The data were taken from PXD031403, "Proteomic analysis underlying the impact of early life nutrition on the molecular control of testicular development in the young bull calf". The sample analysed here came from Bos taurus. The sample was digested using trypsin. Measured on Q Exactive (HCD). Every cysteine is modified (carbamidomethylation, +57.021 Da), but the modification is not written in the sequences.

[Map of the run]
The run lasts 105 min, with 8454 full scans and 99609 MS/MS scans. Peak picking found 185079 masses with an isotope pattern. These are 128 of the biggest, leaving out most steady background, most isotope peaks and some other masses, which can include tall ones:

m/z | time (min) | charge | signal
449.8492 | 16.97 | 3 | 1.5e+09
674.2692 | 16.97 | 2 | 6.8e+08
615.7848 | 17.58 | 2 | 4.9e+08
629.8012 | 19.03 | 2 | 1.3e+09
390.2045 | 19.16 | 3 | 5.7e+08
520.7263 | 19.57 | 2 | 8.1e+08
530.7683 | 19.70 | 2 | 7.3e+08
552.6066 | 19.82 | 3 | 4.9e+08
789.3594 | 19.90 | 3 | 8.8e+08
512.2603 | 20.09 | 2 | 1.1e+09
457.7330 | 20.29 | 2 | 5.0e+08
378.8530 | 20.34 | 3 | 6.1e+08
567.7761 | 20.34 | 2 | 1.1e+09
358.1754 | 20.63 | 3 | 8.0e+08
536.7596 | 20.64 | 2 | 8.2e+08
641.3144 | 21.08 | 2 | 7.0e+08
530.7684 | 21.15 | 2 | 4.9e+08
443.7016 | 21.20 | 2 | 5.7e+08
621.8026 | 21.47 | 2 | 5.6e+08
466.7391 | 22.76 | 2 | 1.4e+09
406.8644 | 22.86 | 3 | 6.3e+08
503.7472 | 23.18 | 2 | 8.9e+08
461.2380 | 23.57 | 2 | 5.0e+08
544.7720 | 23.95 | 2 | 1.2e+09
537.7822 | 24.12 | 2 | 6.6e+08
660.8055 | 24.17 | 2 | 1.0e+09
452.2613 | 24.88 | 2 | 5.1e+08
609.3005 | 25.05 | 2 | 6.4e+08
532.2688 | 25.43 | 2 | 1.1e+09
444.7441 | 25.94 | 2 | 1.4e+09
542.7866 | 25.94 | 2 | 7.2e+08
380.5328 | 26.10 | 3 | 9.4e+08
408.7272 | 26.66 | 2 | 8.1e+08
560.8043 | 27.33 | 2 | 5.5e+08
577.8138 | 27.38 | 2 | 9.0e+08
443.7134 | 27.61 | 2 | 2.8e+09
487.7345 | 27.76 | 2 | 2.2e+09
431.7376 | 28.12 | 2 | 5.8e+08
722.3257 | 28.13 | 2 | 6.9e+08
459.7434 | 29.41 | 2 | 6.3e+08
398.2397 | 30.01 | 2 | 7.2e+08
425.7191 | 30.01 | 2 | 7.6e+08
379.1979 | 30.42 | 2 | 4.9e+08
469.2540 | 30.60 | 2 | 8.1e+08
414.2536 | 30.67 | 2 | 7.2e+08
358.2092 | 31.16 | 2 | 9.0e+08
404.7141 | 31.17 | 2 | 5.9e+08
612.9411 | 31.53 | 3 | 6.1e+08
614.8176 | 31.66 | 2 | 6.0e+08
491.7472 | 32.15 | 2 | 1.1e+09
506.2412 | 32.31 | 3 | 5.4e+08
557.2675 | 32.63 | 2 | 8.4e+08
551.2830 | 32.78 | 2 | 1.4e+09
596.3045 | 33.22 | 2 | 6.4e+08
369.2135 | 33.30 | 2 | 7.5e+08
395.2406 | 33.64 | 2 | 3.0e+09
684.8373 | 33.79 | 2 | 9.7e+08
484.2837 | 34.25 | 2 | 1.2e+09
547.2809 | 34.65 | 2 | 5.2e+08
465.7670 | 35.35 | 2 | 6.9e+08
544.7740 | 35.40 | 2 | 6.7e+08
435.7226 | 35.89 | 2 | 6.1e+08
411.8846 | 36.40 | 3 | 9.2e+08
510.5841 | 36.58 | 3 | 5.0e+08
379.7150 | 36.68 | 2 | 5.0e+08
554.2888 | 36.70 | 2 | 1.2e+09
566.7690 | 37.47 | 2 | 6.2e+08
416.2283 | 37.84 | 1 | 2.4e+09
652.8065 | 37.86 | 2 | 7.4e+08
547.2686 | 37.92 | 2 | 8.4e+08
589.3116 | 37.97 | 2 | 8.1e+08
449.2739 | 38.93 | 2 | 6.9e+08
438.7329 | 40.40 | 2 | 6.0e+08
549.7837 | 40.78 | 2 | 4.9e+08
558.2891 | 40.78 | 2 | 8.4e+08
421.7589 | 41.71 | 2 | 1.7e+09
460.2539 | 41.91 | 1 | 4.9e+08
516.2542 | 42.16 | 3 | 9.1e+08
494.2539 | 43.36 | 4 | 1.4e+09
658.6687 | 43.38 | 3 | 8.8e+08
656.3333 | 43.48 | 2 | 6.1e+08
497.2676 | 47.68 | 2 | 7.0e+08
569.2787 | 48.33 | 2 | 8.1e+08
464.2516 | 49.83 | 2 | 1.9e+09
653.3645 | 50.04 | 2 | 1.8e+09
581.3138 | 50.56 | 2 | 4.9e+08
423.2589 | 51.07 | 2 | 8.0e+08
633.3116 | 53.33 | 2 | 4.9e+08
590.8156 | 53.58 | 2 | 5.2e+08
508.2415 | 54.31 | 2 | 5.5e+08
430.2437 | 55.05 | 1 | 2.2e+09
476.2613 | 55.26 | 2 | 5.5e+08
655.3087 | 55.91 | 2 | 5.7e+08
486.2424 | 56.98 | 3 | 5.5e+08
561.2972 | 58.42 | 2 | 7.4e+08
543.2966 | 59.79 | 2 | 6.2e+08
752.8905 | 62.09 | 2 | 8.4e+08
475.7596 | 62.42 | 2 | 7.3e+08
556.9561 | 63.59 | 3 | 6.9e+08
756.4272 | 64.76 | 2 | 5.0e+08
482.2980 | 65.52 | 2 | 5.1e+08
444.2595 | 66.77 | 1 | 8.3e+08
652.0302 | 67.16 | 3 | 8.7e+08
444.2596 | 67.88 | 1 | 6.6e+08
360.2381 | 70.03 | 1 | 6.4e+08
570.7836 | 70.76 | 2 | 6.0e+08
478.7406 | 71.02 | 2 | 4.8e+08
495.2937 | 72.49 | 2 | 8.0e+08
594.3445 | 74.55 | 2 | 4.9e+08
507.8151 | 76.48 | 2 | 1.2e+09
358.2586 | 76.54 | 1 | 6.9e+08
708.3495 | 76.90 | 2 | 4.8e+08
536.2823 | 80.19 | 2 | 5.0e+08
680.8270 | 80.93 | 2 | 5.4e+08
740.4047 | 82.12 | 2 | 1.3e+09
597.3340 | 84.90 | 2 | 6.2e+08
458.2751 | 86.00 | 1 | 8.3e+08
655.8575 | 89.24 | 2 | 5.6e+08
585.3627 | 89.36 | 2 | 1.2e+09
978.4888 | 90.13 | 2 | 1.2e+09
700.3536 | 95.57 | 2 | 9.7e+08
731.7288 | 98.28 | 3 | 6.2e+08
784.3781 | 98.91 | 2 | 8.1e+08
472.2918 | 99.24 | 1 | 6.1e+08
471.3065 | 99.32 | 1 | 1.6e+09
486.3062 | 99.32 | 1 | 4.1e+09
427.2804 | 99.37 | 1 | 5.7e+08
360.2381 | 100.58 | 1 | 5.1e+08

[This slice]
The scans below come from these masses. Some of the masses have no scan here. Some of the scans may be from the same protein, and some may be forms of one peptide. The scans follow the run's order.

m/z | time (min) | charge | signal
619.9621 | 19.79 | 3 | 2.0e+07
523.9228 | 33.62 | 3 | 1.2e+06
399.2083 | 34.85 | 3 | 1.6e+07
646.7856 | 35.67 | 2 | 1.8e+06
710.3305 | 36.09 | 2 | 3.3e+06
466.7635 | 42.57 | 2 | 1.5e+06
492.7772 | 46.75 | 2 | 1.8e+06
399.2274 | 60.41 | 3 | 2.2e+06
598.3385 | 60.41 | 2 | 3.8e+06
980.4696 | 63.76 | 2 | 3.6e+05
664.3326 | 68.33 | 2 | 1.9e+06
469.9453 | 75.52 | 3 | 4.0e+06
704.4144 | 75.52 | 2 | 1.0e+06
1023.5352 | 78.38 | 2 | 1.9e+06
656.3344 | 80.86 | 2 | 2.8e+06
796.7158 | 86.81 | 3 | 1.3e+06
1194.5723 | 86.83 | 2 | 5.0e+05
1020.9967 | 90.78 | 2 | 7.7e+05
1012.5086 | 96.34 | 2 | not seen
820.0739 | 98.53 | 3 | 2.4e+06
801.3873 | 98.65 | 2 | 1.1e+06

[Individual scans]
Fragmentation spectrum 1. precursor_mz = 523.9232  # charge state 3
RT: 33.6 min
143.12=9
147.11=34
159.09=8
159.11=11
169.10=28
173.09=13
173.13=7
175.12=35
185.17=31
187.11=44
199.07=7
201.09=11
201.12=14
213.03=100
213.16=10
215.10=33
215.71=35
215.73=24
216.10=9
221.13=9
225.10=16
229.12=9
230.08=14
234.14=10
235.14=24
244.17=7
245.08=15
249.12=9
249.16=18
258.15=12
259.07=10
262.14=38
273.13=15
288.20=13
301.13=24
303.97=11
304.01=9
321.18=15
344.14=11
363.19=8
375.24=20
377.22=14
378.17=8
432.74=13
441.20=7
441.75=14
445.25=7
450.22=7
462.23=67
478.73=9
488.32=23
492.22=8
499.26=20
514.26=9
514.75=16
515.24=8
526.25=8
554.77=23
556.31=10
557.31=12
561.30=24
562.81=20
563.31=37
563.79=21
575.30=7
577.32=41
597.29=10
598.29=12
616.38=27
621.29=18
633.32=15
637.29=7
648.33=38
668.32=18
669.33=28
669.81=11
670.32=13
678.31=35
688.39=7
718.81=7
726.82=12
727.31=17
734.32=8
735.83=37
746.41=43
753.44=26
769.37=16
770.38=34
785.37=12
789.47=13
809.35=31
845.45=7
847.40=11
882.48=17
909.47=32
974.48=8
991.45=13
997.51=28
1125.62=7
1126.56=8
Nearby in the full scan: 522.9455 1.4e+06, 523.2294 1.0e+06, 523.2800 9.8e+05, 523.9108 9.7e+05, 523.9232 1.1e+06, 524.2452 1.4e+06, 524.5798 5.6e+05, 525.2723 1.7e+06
Explained peaks: 175.12 (y1) | 462.23 (y4) | 554.77 (b11(2+)) | 561.30 (y5) | 598.29 (b12(2+)) | 637.29 (b6) | 648.33 (y6) | 785.37 (precursor(2+)) | 809.35 (b8) | 991.45 (b10-H2O)
Sequence: ALHEGEGDLSVSAER (confidence 0.90)

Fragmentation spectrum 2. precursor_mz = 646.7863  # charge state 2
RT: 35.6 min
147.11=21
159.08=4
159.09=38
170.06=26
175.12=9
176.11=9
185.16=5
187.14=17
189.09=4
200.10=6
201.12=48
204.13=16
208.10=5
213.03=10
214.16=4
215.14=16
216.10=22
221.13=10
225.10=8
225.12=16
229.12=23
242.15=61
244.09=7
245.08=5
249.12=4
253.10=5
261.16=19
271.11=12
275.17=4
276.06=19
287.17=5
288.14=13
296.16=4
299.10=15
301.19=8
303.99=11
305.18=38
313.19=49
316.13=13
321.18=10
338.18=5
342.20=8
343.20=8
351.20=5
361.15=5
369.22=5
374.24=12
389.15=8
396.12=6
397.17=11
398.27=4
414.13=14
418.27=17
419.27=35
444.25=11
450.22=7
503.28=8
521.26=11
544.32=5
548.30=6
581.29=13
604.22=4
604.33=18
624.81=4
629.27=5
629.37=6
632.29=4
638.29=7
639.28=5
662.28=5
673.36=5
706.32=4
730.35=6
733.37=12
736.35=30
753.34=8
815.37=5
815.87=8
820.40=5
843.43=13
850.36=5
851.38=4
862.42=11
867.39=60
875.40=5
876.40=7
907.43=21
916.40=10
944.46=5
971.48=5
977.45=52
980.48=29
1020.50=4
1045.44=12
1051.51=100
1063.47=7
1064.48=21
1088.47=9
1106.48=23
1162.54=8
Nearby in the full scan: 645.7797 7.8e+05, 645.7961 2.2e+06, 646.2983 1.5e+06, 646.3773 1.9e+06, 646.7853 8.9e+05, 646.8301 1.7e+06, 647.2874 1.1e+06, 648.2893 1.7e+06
Explained peaks: 147.11 (y1) | 159.09 (immonium W) | 261.16 (y2) | 288.14 (a2) | 316.13 (b2) | 374.24 (y3) | 503.28 (y4) | 604.33 (y5) | 733.37 (y6) | 862.42 (y7) | 977.45 (y8) | 1088.47 (y9-H2O) | 1106.48 (y9)
Sequence: WEDEETELNK (confidence 0.99)
Probably mixed in: IQAIMSQAESSK, 2+, precursor 646.83. Ions: 242.15 (b2) | 313.19 (b3) | 321.18 (y3) | 450.22 (y4) | 521.26 (y5) | 736.35 (y7) | 867.39 (y8) | 980.48 (y9) | 1051.51 (y10)

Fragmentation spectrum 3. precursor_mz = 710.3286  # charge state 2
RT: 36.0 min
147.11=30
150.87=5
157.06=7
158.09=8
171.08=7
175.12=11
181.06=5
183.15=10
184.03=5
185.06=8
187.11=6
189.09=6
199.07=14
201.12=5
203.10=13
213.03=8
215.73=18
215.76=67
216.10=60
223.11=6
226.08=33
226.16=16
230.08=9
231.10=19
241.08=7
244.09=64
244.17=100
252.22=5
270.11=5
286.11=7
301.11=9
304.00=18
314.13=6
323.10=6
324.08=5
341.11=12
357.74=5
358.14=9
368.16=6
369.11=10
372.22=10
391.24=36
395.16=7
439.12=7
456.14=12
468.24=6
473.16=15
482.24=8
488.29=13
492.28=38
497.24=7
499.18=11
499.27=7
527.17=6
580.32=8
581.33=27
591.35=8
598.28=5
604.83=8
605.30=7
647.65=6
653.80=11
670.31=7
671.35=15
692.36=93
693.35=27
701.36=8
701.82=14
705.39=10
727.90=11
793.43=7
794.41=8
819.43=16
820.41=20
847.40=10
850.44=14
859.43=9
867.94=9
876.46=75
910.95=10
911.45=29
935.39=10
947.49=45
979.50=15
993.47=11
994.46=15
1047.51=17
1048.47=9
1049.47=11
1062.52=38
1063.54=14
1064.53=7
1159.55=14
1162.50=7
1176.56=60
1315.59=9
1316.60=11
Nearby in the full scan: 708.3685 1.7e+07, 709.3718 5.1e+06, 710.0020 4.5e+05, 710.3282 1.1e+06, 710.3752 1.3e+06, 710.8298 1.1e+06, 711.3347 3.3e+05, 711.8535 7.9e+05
Explained peaks: 147.11 (y1) | 201.12 (VT internal) | 216.10 (a2) | 226.08 (b2-H2O) | 226.16 (y2-H2O) | 230.08 (ND internal) | 244.09 (b2) | 244.17 (y2) | 301.11 (NDA internal) | 341.11 (b3-NH3) | 358.14 (b3) | 391.24 (y3) | 456.14 (b4-NH3) | 473.16 (b4) | 492.28 (y4) | 527.17 (b5-NH3) | 591.35 (y5) | 701.82 (precursor-NH3(2+)) | 705.39 (y6) | 819.43 (y7) | 859.43 (y8-NH3) | 876.46 (y8) | 947.49 (y9) | 1062.52 (y10) | 1159.55 (y11-NH3) | 1176.56 (y11)
Sequence: NENDAGNNVTFPK (confidence 0.99)

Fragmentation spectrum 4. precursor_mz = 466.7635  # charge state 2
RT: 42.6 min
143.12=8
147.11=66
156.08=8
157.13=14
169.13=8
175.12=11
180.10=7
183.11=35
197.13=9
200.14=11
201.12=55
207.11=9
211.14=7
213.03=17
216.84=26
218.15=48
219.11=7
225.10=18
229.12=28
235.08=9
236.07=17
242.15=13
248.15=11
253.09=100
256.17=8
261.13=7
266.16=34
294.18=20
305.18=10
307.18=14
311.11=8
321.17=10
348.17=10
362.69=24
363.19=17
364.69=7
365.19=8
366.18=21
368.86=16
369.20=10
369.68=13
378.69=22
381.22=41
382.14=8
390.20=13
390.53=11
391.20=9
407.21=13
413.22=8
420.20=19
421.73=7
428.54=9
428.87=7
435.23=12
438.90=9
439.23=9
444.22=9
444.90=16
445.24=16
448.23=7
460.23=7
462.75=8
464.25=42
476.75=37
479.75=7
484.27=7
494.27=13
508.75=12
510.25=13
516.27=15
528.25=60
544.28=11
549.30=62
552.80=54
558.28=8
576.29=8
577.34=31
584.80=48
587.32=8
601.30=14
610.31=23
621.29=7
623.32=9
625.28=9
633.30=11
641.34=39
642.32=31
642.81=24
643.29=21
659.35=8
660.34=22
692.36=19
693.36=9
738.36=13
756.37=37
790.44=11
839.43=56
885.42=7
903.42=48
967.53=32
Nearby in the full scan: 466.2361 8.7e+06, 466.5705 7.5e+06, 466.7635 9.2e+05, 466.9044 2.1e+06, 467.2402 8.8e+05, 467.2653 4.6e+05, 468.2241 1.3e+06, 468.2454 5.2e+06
Explained peaks: 147.11 (y1) | 200.14 (y2-H2O) | 201.12 (y2-NH3) | 218.15 (y2) | 256.17 (b3) | 305.18 (y3) | 464.25 (b5-NH3) | 549.30 (y5) | 659.35 (y6-H2O) | 660.34 (y6-NH3) | 790.44 (y7)
Sequence: AALQPFSAK (confidence 0.99)
Probably mixed in: LDHKFDLM(ox)YAK, 3+, precursor 466.23. Ions: 229.12 (b2) | 366.18 (b3) | 494.27 (b4) | 641.34 (y5) | 756.37 (b6) | 903.42 (y7)

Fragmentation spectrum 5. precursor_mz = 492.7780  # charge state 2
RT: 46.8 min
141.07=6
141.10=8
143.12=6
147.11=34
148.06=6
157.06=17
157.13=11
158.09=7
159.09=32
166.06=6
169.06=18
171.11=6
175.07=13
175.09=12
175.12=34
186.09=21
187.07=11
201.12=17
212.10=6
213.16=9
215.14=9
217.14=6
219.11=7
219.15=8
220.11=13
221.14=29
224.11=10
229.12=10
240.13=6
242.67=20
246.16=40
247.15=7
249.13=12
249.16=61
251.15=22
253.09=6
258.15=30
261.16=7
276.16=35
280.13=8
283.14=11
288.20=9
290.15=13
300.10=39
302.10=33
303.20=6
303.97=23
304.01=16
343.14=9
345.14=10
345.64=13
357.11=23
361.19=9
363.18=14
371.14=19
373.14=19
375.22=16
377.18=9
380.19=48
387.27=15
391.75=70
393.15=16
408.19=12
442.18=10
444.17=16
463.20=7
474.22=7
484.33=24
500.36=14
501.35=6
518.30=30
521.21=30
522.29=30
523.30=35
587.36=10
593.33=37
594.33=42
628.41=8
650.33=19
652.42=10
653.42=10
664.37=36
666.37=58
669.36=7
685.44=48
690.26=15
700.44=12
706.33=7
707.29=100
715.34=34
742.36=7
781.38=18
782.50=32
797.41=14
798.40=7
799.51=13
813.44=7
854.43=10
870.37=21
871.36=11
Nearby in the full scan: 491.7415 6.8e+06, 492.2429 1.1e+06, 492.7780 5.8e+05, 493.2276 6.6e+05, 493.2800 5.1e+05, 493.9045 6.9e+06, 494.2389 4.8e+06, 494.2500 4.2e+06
Explained peaks: 158.09 (y1-NH3) | 175.07 (a2) | 175.12 (y1) | 288.20 (y2) | 387.27 (y3) | 391.75 (y7(2+)) | 500.36 (y4) | 628.41 (y5) | 685.44 (y6)
Sequence: SDPGQLVLR (confidence 0.90)

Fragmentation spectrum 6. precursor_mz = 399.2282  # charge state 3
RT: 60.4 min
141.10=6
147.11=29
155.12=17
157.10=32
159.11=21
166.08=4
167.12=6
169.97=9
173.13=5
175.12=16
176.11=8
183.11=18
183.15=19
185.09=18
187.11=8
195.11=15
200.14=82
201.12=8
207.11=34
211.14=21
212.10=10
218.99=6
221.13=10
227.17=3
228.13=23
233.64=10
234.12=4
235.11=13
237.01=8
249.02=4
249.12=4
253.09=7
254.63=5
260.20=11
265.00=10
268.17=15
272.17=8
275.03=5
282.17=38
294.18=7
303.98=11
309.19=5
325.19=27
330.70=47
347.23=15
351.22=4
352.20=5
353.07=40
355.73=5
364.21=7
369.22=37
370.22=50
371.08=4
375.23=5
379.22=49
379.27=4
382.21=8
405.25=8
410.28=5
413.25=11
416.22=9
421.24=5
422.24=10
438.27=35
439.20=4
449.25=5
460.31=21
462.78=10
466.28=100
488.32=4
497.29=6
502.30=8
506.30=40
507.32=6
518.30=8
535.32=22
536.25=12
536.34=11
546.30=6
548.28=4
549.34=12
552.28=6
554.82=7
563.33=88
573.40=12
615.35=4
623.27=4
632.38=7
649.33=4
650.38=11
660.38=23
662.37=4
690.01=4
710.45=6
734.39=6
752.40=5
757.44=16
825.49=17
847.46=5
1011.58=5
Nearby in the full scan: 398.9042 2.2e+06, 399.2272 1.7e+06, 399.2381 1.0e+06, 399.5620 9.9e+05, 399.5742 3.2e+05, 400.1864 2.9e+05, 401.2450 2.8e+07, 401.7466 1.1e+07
Explained peaks: 147.11 (y1) | 157.10 (a2) | 185.09 (b2) | 260.20 (y2) | 347.23 (y3) | 355.73 (y6(2+)) | 370.22 (y10(3+)) | 413.25 (y7(2+)) | 416.22 (b8-H2O(2+)) | 460.31 (y4) | 462.78 (y8(2+)) | 497.29 (y9-H2O(2+)) | 506.30 (y9(2+)) | 546.30 (y10-NH3(2+)) | 554.82 (y10(2+)) | 573.40 (y5) | 623.27 (b6) | 710.45 (y6) | 825.49 (y7) | 1011.58 (y9)
Sequence: SPSVDHLLSIK (confidence 0.99)

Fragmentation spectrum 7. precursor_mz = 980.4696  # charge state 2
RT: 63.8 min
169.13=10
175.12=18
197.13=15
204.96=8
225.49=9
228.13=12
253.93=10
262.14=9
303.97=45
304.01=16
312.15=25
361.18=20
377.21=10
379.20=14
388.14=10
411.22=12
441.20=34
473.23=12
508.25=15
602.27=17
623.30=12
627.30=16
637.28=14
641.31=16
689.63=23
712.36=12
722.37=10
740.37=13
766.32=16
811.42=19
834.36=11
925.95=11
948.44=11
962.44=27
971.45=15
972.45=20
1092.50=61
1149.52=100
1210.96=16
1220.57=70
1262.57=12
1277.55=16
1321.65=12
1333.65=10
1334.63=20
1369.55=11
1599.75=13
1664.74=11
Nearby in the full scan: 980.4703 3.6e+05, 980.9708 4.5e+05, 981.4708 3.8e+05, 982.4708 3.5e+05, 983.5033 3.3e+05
Explained peaks: 169.13 (a2) | 175.12 (y1) | 197.13 (b2) | 312.15 (PVD internal) | 361.18 (y3) | 411.22 (b4) | 441.20 (PVDE internal) | 602.27 (y12-NH3(2+)) | 627.30 (b6) | 641.31 (PVDESL internal) | 722.37 (b7-H2O) | 740.37 (b7) | 811.42 (b8) | 971.45 (precursor-H2O(2+)) | 1092.50 (y10) | 1149.52 (y11) | 1220.57 (y12) | 1333.65 (y13) | 1599.75 (b16) | 1664.74 (y16)
Sequence: VPVDESLAGPGAYEDVADR (confidence 0.99)

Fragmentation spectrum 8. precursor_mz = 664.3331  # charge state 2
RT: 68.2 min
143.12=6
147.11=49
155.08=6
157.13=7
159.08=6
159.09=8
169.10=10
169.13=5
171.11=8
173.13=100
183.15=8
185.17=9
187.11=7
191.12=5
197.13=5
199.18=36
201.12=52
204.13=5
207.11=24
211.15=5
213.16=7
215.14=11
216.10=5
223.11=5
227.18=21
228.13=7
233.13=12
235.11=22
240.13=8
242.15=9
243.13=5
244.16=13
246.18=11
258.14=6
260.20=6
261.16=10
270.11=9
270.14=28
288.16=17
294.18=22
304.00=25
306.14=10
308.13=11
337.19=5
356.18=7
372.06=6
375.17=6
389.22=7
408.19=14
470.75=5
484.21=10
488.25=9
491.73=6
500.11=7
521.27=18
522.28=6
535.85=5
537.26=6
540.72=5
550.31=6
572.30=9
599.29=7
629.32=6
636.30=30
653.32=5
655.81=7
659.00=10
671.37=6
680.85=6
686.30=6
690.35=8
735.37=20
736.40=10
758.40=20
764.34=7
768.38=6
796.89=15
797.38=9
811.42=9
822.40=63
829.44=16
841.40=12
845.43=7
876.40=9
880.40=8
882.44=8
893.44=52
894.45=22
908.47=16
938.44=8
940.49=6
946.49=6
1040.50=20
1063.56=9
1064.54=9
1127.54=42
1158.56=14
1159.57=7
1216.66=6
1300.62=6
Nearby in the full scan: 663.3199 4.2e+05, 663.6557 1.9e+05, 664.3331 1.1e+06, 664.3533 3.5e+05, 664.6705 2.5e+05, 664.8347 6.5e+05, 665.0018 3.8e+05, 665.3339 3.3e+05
Explained peaks: 147.11 (y1) | 159.08 (AS internal) | 169.10 (SV-H2O internal) | 173.13 (a2) | 187.11 (SV internal) | 201.12 (b2) | 207.11 (SF-CO internal) | 235.11 (SF internal) | 240.13 (ASV-H2O internal) | 258.14 (ASV internal) | 261.16 (y2) | 270.14 (b3-H2O) | 288.16 (b3) | 306.14 (SFA internal) | 408.19 (y3) | 488.25 (b5-H2O) | 521.27 (y4) | 572.30 (y5-CH4SO) | 636.30 (y5) | 671.37 (y6-CH4SO) | 735.37 (y6) | 758.40 (y7-CH4SO) | 822.40 (y7) | 829.44 (y8-CH4SO) | 893.44 (y8) | 1040.50 (y9) | 1127.54 (y10)
Sequence: SLSFASVDLM(ox)NK (confidence 0.99)

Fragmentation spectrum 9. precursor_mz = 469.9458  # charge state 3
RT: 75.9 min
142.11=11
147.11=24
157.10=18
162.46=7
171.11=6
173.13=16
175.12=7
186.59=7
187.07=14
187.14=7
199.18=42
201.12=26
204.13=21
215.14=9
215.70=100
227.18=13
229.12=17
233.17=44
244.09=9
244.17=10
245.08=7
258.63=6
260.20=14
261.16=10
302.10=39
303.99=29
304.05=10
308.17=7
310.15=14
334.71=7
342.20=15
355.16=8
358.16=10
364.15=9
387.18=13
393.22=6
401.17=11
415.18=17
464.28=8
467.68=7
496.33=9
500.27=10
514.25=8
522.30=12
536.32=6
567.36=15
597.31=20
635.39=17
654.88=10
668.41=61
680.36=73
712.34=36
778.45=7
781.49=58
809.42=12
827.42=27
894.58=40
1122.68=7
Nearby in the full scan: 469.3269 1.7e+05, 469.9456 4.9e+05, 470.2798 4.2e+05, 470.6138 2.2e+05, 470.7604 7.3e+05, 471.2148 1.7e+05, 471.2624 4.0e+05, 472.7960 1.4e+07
Explained peaks: 147.11 (y1) | 157.10 (b2) | 260.20 (y2) | 302.10 (GED internal) | 308.17 (AHV internal) | 310.15 (TAH internal) | 334.71 (y6(2+)) | 342.20 (DIL internal) | 358.16 (EDI internal) | 401.17 (b4) | 415.18 (GEDI internal) | 514.25 (b5) | 567.36 (y5) | 654.88 (y12(2+)) | 668.41 (y6) | 781.49 (y7) | 894.58 (y8) | 1122.68 (y10)
Sequence: VGEDILITAHVLK (confidence 0.99)

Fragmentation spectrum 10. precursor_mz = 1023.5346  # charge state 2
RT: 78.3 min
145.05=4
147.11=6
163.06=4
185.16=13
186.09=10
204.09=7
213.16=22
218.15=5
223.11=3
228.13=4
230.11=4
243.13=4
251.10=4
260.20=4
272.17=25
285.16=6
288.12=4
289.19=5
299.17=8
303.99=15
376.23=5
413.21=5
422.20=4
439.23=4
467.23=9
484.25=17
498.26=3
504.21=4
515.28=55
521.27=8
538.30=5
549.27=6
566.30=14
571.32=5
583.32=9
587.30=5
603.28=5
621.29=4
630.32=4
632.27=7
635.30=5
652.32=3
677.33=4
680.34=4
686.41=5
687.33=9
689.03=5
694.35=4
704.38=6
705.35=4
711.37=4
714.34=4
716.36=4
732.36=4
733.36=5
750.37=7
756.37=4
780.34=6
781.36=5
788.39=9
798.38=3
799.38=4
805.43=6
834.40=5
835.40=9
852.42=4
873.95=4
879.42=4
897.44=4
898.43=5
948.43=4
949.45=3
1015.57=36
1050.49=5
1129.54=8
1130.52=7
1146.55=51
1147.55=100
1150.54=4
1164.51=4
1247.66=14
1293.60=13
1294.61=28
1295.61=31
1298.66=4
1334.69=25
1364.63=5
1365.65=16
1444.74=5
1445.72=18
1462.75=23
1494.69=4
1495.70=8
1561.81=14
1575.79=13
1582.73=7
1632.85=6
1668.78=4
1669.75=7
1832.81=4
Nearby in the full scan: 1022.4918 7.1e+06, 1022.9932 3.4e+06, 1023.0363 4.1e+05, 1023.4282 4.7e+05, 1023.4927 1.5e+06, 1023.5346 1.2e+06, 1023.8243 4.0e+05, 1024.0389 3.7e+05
Explained peaks: 147.11 (y1) | 186.09 (b2) | 260.20 (y2) | 285.16 (NAV internal) | 299.17 (b3) | 413.21 (b4) | 467.23 (b5-NH3) | 484.25 (b5) | 566.30 (b6-NH3) | 583.32 (b6) | 694.35 (b7-NH3) | 704.38 (y6) | 711.37 (b7) | 788.39 (y7-NH3) | 805.43 (y7) | 873.95 (y16(2+)) | 1015.57 (y9) | 1247.66 (y11) | 1334.69 (y12) | 1444.74 (y13-H2O) | 1445.72 (y13-NH3) | 1462.75 (y13) | 1561.81 (y14) | 1632.85 (y15) | 1668.78 (b16-H2O) | 1669.75 (b16-NH3)
Sequence: ANLNAVQSTMPLTSEEVLK isolated at M+1 (confidence 0.99)

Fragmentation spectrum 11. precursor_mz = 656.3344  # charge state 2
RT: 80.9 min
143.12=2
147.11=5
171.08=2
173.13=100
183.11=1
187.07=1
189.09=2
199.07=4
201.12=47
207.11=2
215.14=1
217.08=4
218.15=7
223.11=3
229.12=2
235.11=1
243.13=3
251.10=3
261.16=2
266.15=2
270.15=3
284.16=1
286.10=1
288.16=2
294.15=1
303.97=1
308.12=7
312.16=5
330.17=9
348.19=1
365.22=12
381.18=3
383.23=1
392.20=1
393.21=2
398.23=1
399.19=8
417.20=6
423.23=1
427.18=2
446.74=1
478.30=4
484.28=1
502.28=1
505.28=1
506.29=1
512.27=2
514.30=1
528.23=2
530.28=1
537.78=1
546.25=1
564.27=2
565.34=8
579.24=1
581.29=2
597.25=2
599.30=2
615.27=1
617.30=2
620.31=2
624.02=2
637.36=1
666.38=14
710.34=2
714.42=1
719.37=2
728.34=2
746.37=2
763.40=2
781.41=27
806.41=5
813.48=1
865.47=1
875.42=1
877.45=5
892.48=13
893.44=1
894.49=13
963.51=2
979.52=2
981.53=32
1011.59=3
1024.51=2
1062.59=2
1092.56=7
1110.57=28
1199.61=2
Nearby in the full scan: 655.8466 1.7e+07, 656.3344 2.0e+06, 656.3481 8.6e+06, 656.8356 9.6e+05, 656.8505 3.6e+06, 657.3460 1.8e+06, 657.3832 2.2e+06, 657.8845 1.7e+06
Relative to scan 8, this peptide measures about 16.00 Da lighter. Shared peaks include scan 8's b2, b3, y1 and y2. Moved by the same mass: scan 8's y3 to 392.20, y4 to 505.28, y5 to 620.31, y6 to 719.37, y7 to 806.41.
Explained peaks: 147.11 (y1) | 173.13 (a2) | 183.11 (b2-H2O) | 201.12 (b2) | 261.16 (y2) | 270.15 (b3-H2O) | 288.16 (b3) | 348.19 (LSF internal) | 392.20 (y3) | 505.28 (y4) | 620.31 (y5) | 719.37 (y6) | 806.41 (y7) | 877.45 (y8) | 1024.51 (y9)
Sequence: SLSFASVDLMNK (confidence 0.99)
Probably mixed in: SLESLDTSLFAK, 2+, precursor 655.85. Ions: 218.15 (y2) | 330.17 (b3) | 365.22 (y3) | 417.20 (b4) | 478.30 (y4) | 530.28 (b5) | 565.34 (y5) | 666.38 (y6) | 781.41 (y7) | 894.49 (y8) | 981.53 (y9) | 1110.57 (y10)

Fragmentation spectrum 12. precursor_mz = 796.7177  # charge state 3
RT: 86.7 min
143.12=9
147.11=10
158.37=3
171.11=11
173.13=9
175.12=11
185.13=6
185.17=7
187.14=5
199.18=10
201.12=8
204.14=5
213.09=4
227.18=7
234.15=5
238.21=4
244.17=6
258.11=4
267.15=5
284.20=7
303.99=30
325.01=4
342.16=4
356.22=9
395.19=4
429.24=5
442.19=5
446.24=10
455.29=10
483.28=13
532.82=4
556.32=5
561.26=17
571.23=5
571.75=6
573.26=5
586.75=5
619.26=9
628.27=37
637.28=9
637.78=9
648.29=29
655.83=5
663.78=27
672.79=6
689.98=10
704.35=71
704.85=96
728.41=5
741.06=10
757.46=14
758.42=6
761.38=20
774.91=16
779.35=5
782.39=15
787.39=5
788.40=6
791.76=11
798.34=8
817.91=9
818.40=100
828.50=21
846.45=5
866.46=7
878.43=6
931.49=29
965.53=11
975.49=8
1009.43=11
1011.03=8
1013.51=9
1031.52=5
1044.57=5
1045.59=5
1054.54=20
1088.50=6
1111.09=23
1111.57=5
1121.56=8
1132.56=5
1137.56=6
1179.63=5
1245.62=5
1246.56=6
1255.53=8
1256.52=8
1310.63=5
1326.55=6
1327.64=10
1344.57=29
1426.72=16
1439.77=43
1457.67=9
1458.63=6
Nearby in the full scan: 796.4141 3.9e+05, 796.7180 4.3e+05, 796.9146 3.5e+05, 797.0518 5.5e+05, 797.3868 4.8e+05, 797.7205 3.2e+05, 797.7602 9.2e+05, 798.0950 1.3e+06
Explained peaks: 175.12 (y1) | 258.11 (b3) | 284.20 (ILG internal) | 442.19 (b5-H2O) | 446.24 (y4) | 561.26 (y5) | 571.23 (b6-H2O) | 586.75 (b11(2+)) | 628.27 (b12-H2O(2+)) | 637.28 (b12(2+)) | 637.78 (b12(2+) iso1) | 648.29 (y6) | 663.78 (b13-H2O(2+)) | 672.79 (b13(2+)) | 761.38 (y7) | 787.39 (y15-H2O(2+)) | 818.40 (y8) | 931.49 (y9) | 1009.43 (b10) | 1044.57 (y10) | 1255.53 (b12-H2O) | 1326.55 (b13-H2O) | 1344.57 (b13) | 1457.67 (b14)
Sequence: (ac)-AGSTTEHAPDYTAILGISDEAAR (confidence 0.99)

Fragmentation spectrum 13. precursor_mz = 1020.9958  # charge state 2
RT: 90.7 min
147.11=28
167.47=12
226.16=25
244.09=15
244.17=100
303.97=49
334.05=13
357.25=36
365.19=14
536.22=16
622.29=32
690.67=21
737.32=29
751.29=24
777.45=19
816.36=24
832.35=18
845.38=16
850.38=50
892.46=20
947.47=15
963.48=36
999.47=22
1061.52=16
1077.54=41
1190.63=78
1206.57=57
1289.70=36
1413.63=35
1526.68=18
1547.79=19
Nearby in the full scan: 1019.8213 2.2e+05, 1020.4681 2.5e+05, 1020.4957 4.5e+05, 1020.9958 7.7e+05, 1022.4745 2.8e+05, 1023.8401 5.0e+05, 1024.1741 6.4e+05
Explained peaks: 147.11 (y1) | 226.16 (y2-H2O) | 244.17 (y2) | 357.25 (y3) | 536.22 (DCFL internal) | 751.29 (b7) | 832.35 (b8-H2O) | 892.46 (y7) | 1077.54 (y9) | 1190.63 (y10) | 1289.70 (y11)
Sequence: SSM(ox)TAEQVLNADCFLLPK isolated at M+1 (confidence 0.90)

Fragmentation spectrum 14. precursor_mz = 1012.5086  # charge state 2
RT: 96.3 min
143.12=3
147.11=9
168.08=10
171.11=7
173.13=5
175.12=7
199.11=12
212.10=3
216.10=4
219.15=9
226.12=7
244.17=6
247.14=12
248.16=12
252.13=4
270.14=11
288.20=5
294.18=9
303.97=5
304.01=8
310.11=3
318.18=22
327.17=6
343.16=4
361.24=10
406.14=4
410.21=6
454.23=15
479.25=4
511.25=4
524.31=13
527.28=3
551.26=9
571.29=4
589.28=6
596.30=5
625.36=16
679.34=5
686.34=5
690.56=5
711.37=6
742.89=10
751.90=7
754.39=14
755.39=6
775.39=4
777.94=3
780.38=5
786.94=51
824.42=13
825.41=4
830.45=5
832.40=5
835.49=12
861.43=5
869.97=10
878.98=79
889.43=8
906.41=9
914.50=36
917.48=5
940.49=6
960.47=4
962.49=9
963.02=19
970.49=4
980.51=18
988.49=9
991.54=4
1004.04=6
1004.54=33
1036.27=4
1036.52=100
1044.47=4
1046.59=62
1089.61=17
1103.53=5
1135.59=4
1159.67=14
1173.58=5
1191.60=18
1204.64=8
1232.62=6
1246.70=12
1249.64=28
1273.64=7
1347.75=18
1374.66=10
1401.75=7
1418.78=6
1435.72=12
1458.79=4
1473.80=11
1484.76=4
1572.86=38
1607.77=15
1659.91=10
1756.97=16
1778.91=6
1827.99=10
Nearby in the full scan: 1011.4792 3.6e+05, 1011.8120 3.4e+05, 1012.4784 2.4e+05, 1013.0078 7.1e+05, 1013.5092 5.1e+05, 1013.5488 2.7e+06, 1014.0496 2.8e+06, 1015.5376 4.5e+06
Explained peaks: 175.12 (y1) | 219.15 (a2) | 247.14 (b2) | 318.18 (b3) | 343.16 (AVGD internal) | 571.29 (b6-H2O) | 754.39 (y6) | 775.39 (b7) | 825.41 (y7) | 832.40 (b8) | 861.43 (a9) | 889.43 (b9) | 970.49 (b10-H2O) | 988.49 (b10) | 1036.52 (y9) | 1135.59 (y10) | 1232.62 (y12-NH3) | 1249.64 (y12) | 1435.72 (y13) | 1607.77 (y15)
Sequence: FVAVGDWGGVPNAPFYTAR (confidence 0.99)

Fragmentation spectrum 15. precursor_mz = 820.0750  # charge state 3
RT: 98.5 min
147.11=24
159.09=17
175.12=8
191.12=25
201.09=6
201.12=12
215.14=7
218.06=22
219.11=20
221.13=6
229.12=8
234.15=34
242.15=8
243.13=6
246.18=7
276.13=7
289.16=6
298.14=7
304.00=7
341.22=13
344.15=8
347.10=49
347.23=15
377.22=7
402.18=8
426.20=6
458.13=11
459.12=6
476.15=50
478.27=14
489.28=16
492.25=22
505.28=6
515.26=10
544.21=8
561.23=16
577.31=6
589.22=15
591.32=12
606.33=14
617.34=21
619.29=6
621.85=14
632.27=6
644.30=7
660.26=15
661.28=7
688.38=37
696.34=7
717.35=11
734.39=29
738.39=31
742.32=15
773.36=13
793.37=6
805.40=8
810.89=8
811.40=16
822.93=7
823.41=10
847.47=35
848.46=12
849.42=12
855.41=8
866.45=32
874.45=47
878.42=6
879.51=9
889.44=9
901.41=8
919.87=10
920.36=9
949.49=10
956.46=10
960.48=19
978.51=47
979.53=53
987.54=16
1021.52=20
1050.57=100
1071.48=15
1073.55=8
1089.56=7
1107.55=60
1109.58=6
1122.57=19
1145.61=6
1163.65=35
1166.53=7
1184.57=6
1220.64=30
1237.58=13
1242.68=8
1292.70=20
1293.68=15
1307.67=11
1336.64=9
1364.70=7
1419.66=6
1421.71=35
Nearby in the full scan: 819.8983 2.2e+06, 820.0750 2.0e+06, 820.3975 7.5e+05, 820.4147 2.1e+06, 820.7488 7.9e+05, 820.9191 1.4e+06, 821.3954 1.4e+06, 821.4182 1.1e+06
Explained peaks: 159.09 (immonium W) | 175.12 (y1) | 201.12 (a2) | 229.12 (b2) | 289.16 (y2) | 344.15 (b3) | 489.28 (y4) | 617.34 (y5) | 619.29 (b12(2+)) | 688.38 (y6) | 874.45 (y7) | 878.42 (y15-NH3(2+)) | 1021.52 (y8) | 1122.57 (y9) | 1166.53 (b11) | 1237.58 (b12) | 1336.64 (b13) | 1419.66 (b14-H2O)
Sequence: VEDVVGSHVEDAVTFWAQSINR (confidence 0.99)
Probably mixed in: FAGGSLEMLQQMISK, 2+, precursor 820.41. Ions: 147.11 (y1) | 219.11 (b2) | 234.15 (y2) | 276.13 (b3) | 347.23 (y3) | 478.27 (y4) | 606.33 (y5) | 734.39 (y6) | 847.47 (y7) | 978.51 (y8) | 1107.55 (y9) | 1220.64 (y10) | 1307.67 (y11) | 1364.70 (y12) | 1421.71 (y13)

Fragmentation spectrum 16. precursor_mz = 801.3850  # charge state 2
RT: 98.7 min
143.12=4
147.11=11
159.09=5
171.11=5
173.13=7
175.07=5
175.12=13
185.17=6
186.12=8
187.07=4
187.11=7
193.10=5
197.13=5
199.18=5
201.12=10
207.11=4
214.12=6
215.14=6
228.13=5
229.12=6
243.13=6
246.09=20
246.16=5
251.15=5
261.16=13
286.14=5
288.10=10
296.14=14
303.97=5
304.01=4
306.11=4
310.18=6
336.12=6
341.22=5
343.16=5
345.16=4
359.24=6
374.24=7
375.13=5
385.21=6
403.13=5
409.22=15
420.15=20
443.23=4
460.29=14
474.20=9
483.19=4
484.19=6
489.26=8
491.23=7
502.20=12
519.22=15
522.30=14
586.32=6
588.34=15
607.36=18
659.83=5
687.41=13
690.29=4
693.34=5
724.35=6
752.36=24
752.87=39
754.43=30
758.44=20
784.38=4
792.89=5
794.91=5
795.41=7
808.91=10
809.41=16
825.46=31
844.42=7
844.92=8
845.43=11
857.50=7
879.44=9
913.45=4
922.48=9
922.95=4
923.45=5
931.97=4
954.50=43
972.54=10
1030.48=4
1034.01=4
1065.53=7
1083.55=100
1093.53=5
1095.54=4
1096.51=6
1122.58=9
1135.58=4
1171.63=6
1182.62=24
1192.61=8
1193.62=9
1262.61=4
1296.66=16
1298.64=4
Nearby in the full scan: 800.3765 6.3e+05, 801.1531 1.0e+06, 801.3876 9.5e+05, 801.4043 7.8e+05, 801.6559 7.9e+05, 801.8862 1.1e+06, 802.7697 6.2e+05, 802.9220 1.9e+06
Explained peaks: 175.07 (b2) | 175.12 (y1) | 246.16 (y2) | 288.10 (b3-H2O) | 306.11 (b3) | 343.16 (NVE internal) | 345.16 (MNV internal) | 359.24 (y3) | 403.13 (b4-NH3) | 420.15 (b4) | 460.29 (y4) | 474.20 (MNVE internal) | 491.23 (a5) | 502.20 (b5-NH3) | 519.22 (b5) | 607.36 (y5) | 754.43 (y6) | 825.46 (y7) | 954.50 (y8) | 1065.53 (y9-H2O) | 1083.55 (y9) | 1182.62 (y10) | 1296.66 (y11)
Sequence: SSMNVEEAFFTLAR (confidence 0.99)
Probably mixed in: SAHLLPEHIFDGEGLASSFGYDVAVVDLNK, 4+, precursor 800.90. Ions: 147.11 (y1) | 261.16 (y2) | 296.14 (b3) | 374.24 (y3) | 409.22 (b4) | 489.26 (y4) | 522.30 (b5) | 588.34 (y5) | 687.41 (y6) | 758.44 (y7) | 972.54 (y9)

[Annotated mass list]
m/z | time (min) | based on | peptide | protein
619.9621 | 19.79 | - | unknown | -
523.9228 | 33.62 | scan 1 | ALHEGEGDLSVSAER | CARS1
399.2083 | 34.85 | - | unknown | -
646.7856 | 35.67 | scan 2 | WEDEETELNK | CARS1
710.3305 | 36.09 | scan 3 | NENDAGNNVTFPK | STK31
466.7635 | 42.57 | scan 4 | AALQPFSAK | CARS1
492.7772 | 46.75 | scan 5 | SDPGQLVLR | STK31
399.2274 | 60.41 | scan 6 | SPSVDHLLSIK | STK31
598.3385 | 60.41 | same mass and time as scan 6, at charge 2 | SPSVDHLLSIK | STK31
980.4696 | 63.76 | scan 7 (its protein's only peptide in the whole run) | VPVDESLAGPGAYEDVADR | PTPN18 (rests on one peptide)
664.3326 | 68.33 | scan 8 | SLSFASVDLM(ox)NK | ACOT13
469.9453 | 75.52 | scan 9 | VGEDILITAHVLK | ACOT13
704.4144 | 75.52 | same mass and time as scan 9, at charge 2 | VGEDILITAHVLK | ACOT13
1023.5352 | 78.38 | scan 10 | ANLNAVQSTMPLTSEEVLK isolated at M+1 | STK31
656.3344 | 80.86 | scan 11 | SLSFASVDLMNK | ACOT13
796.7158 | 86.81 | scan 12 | (ac)-AGSTTEHAPDYTAILGISDEAAR | CARS1
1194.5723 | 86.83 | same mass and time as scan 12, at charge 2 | (ac)-AGSTTEHAPDYTAILGISDEAAR | CARS1
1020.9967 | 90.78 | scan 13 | SSM(ox)TAEQVLNADCFLLPK isolated at M+1 | STK31
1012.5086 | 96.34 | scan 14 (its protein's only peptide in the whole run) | FVAVGDWGGVPNAPFYTAR | ACP5 (rests on one peptide)
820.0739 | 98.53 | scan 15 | VEDVVGSHVEDAVTFWAQSINR | STK31
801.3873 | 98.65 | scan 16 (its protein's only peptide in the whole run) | SSMNVEEAFFTLAR | RAB8B (rests on one peptide)

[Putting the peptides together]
- Scans 1, 2, 4 and 12: 4 peptides of Cysteine--tRNA ligase, cytoplasmic (CARS1, A0AAF6DLF4). These scans cover residues 2-24, 215-223, 391-405 and 578-587 of its 843 residues.
- Scans 3, 5, 6, 10, 13 and 15: 6 peptides of Serine/threonine kinase 31 (STK31, A0AAA9TTV1). These scans cover residues 37-58, 230-238, 273-285, 627-637, 819-837 and 963-980 of its 1022 residues.
- Scans 8, 9 and 11: 2 peptides of Acyl-coenzyme A thioesterase 13 (ACOT13, F6QGE6). These scans cover residues 179-191 and 195-206 of its 236 residues.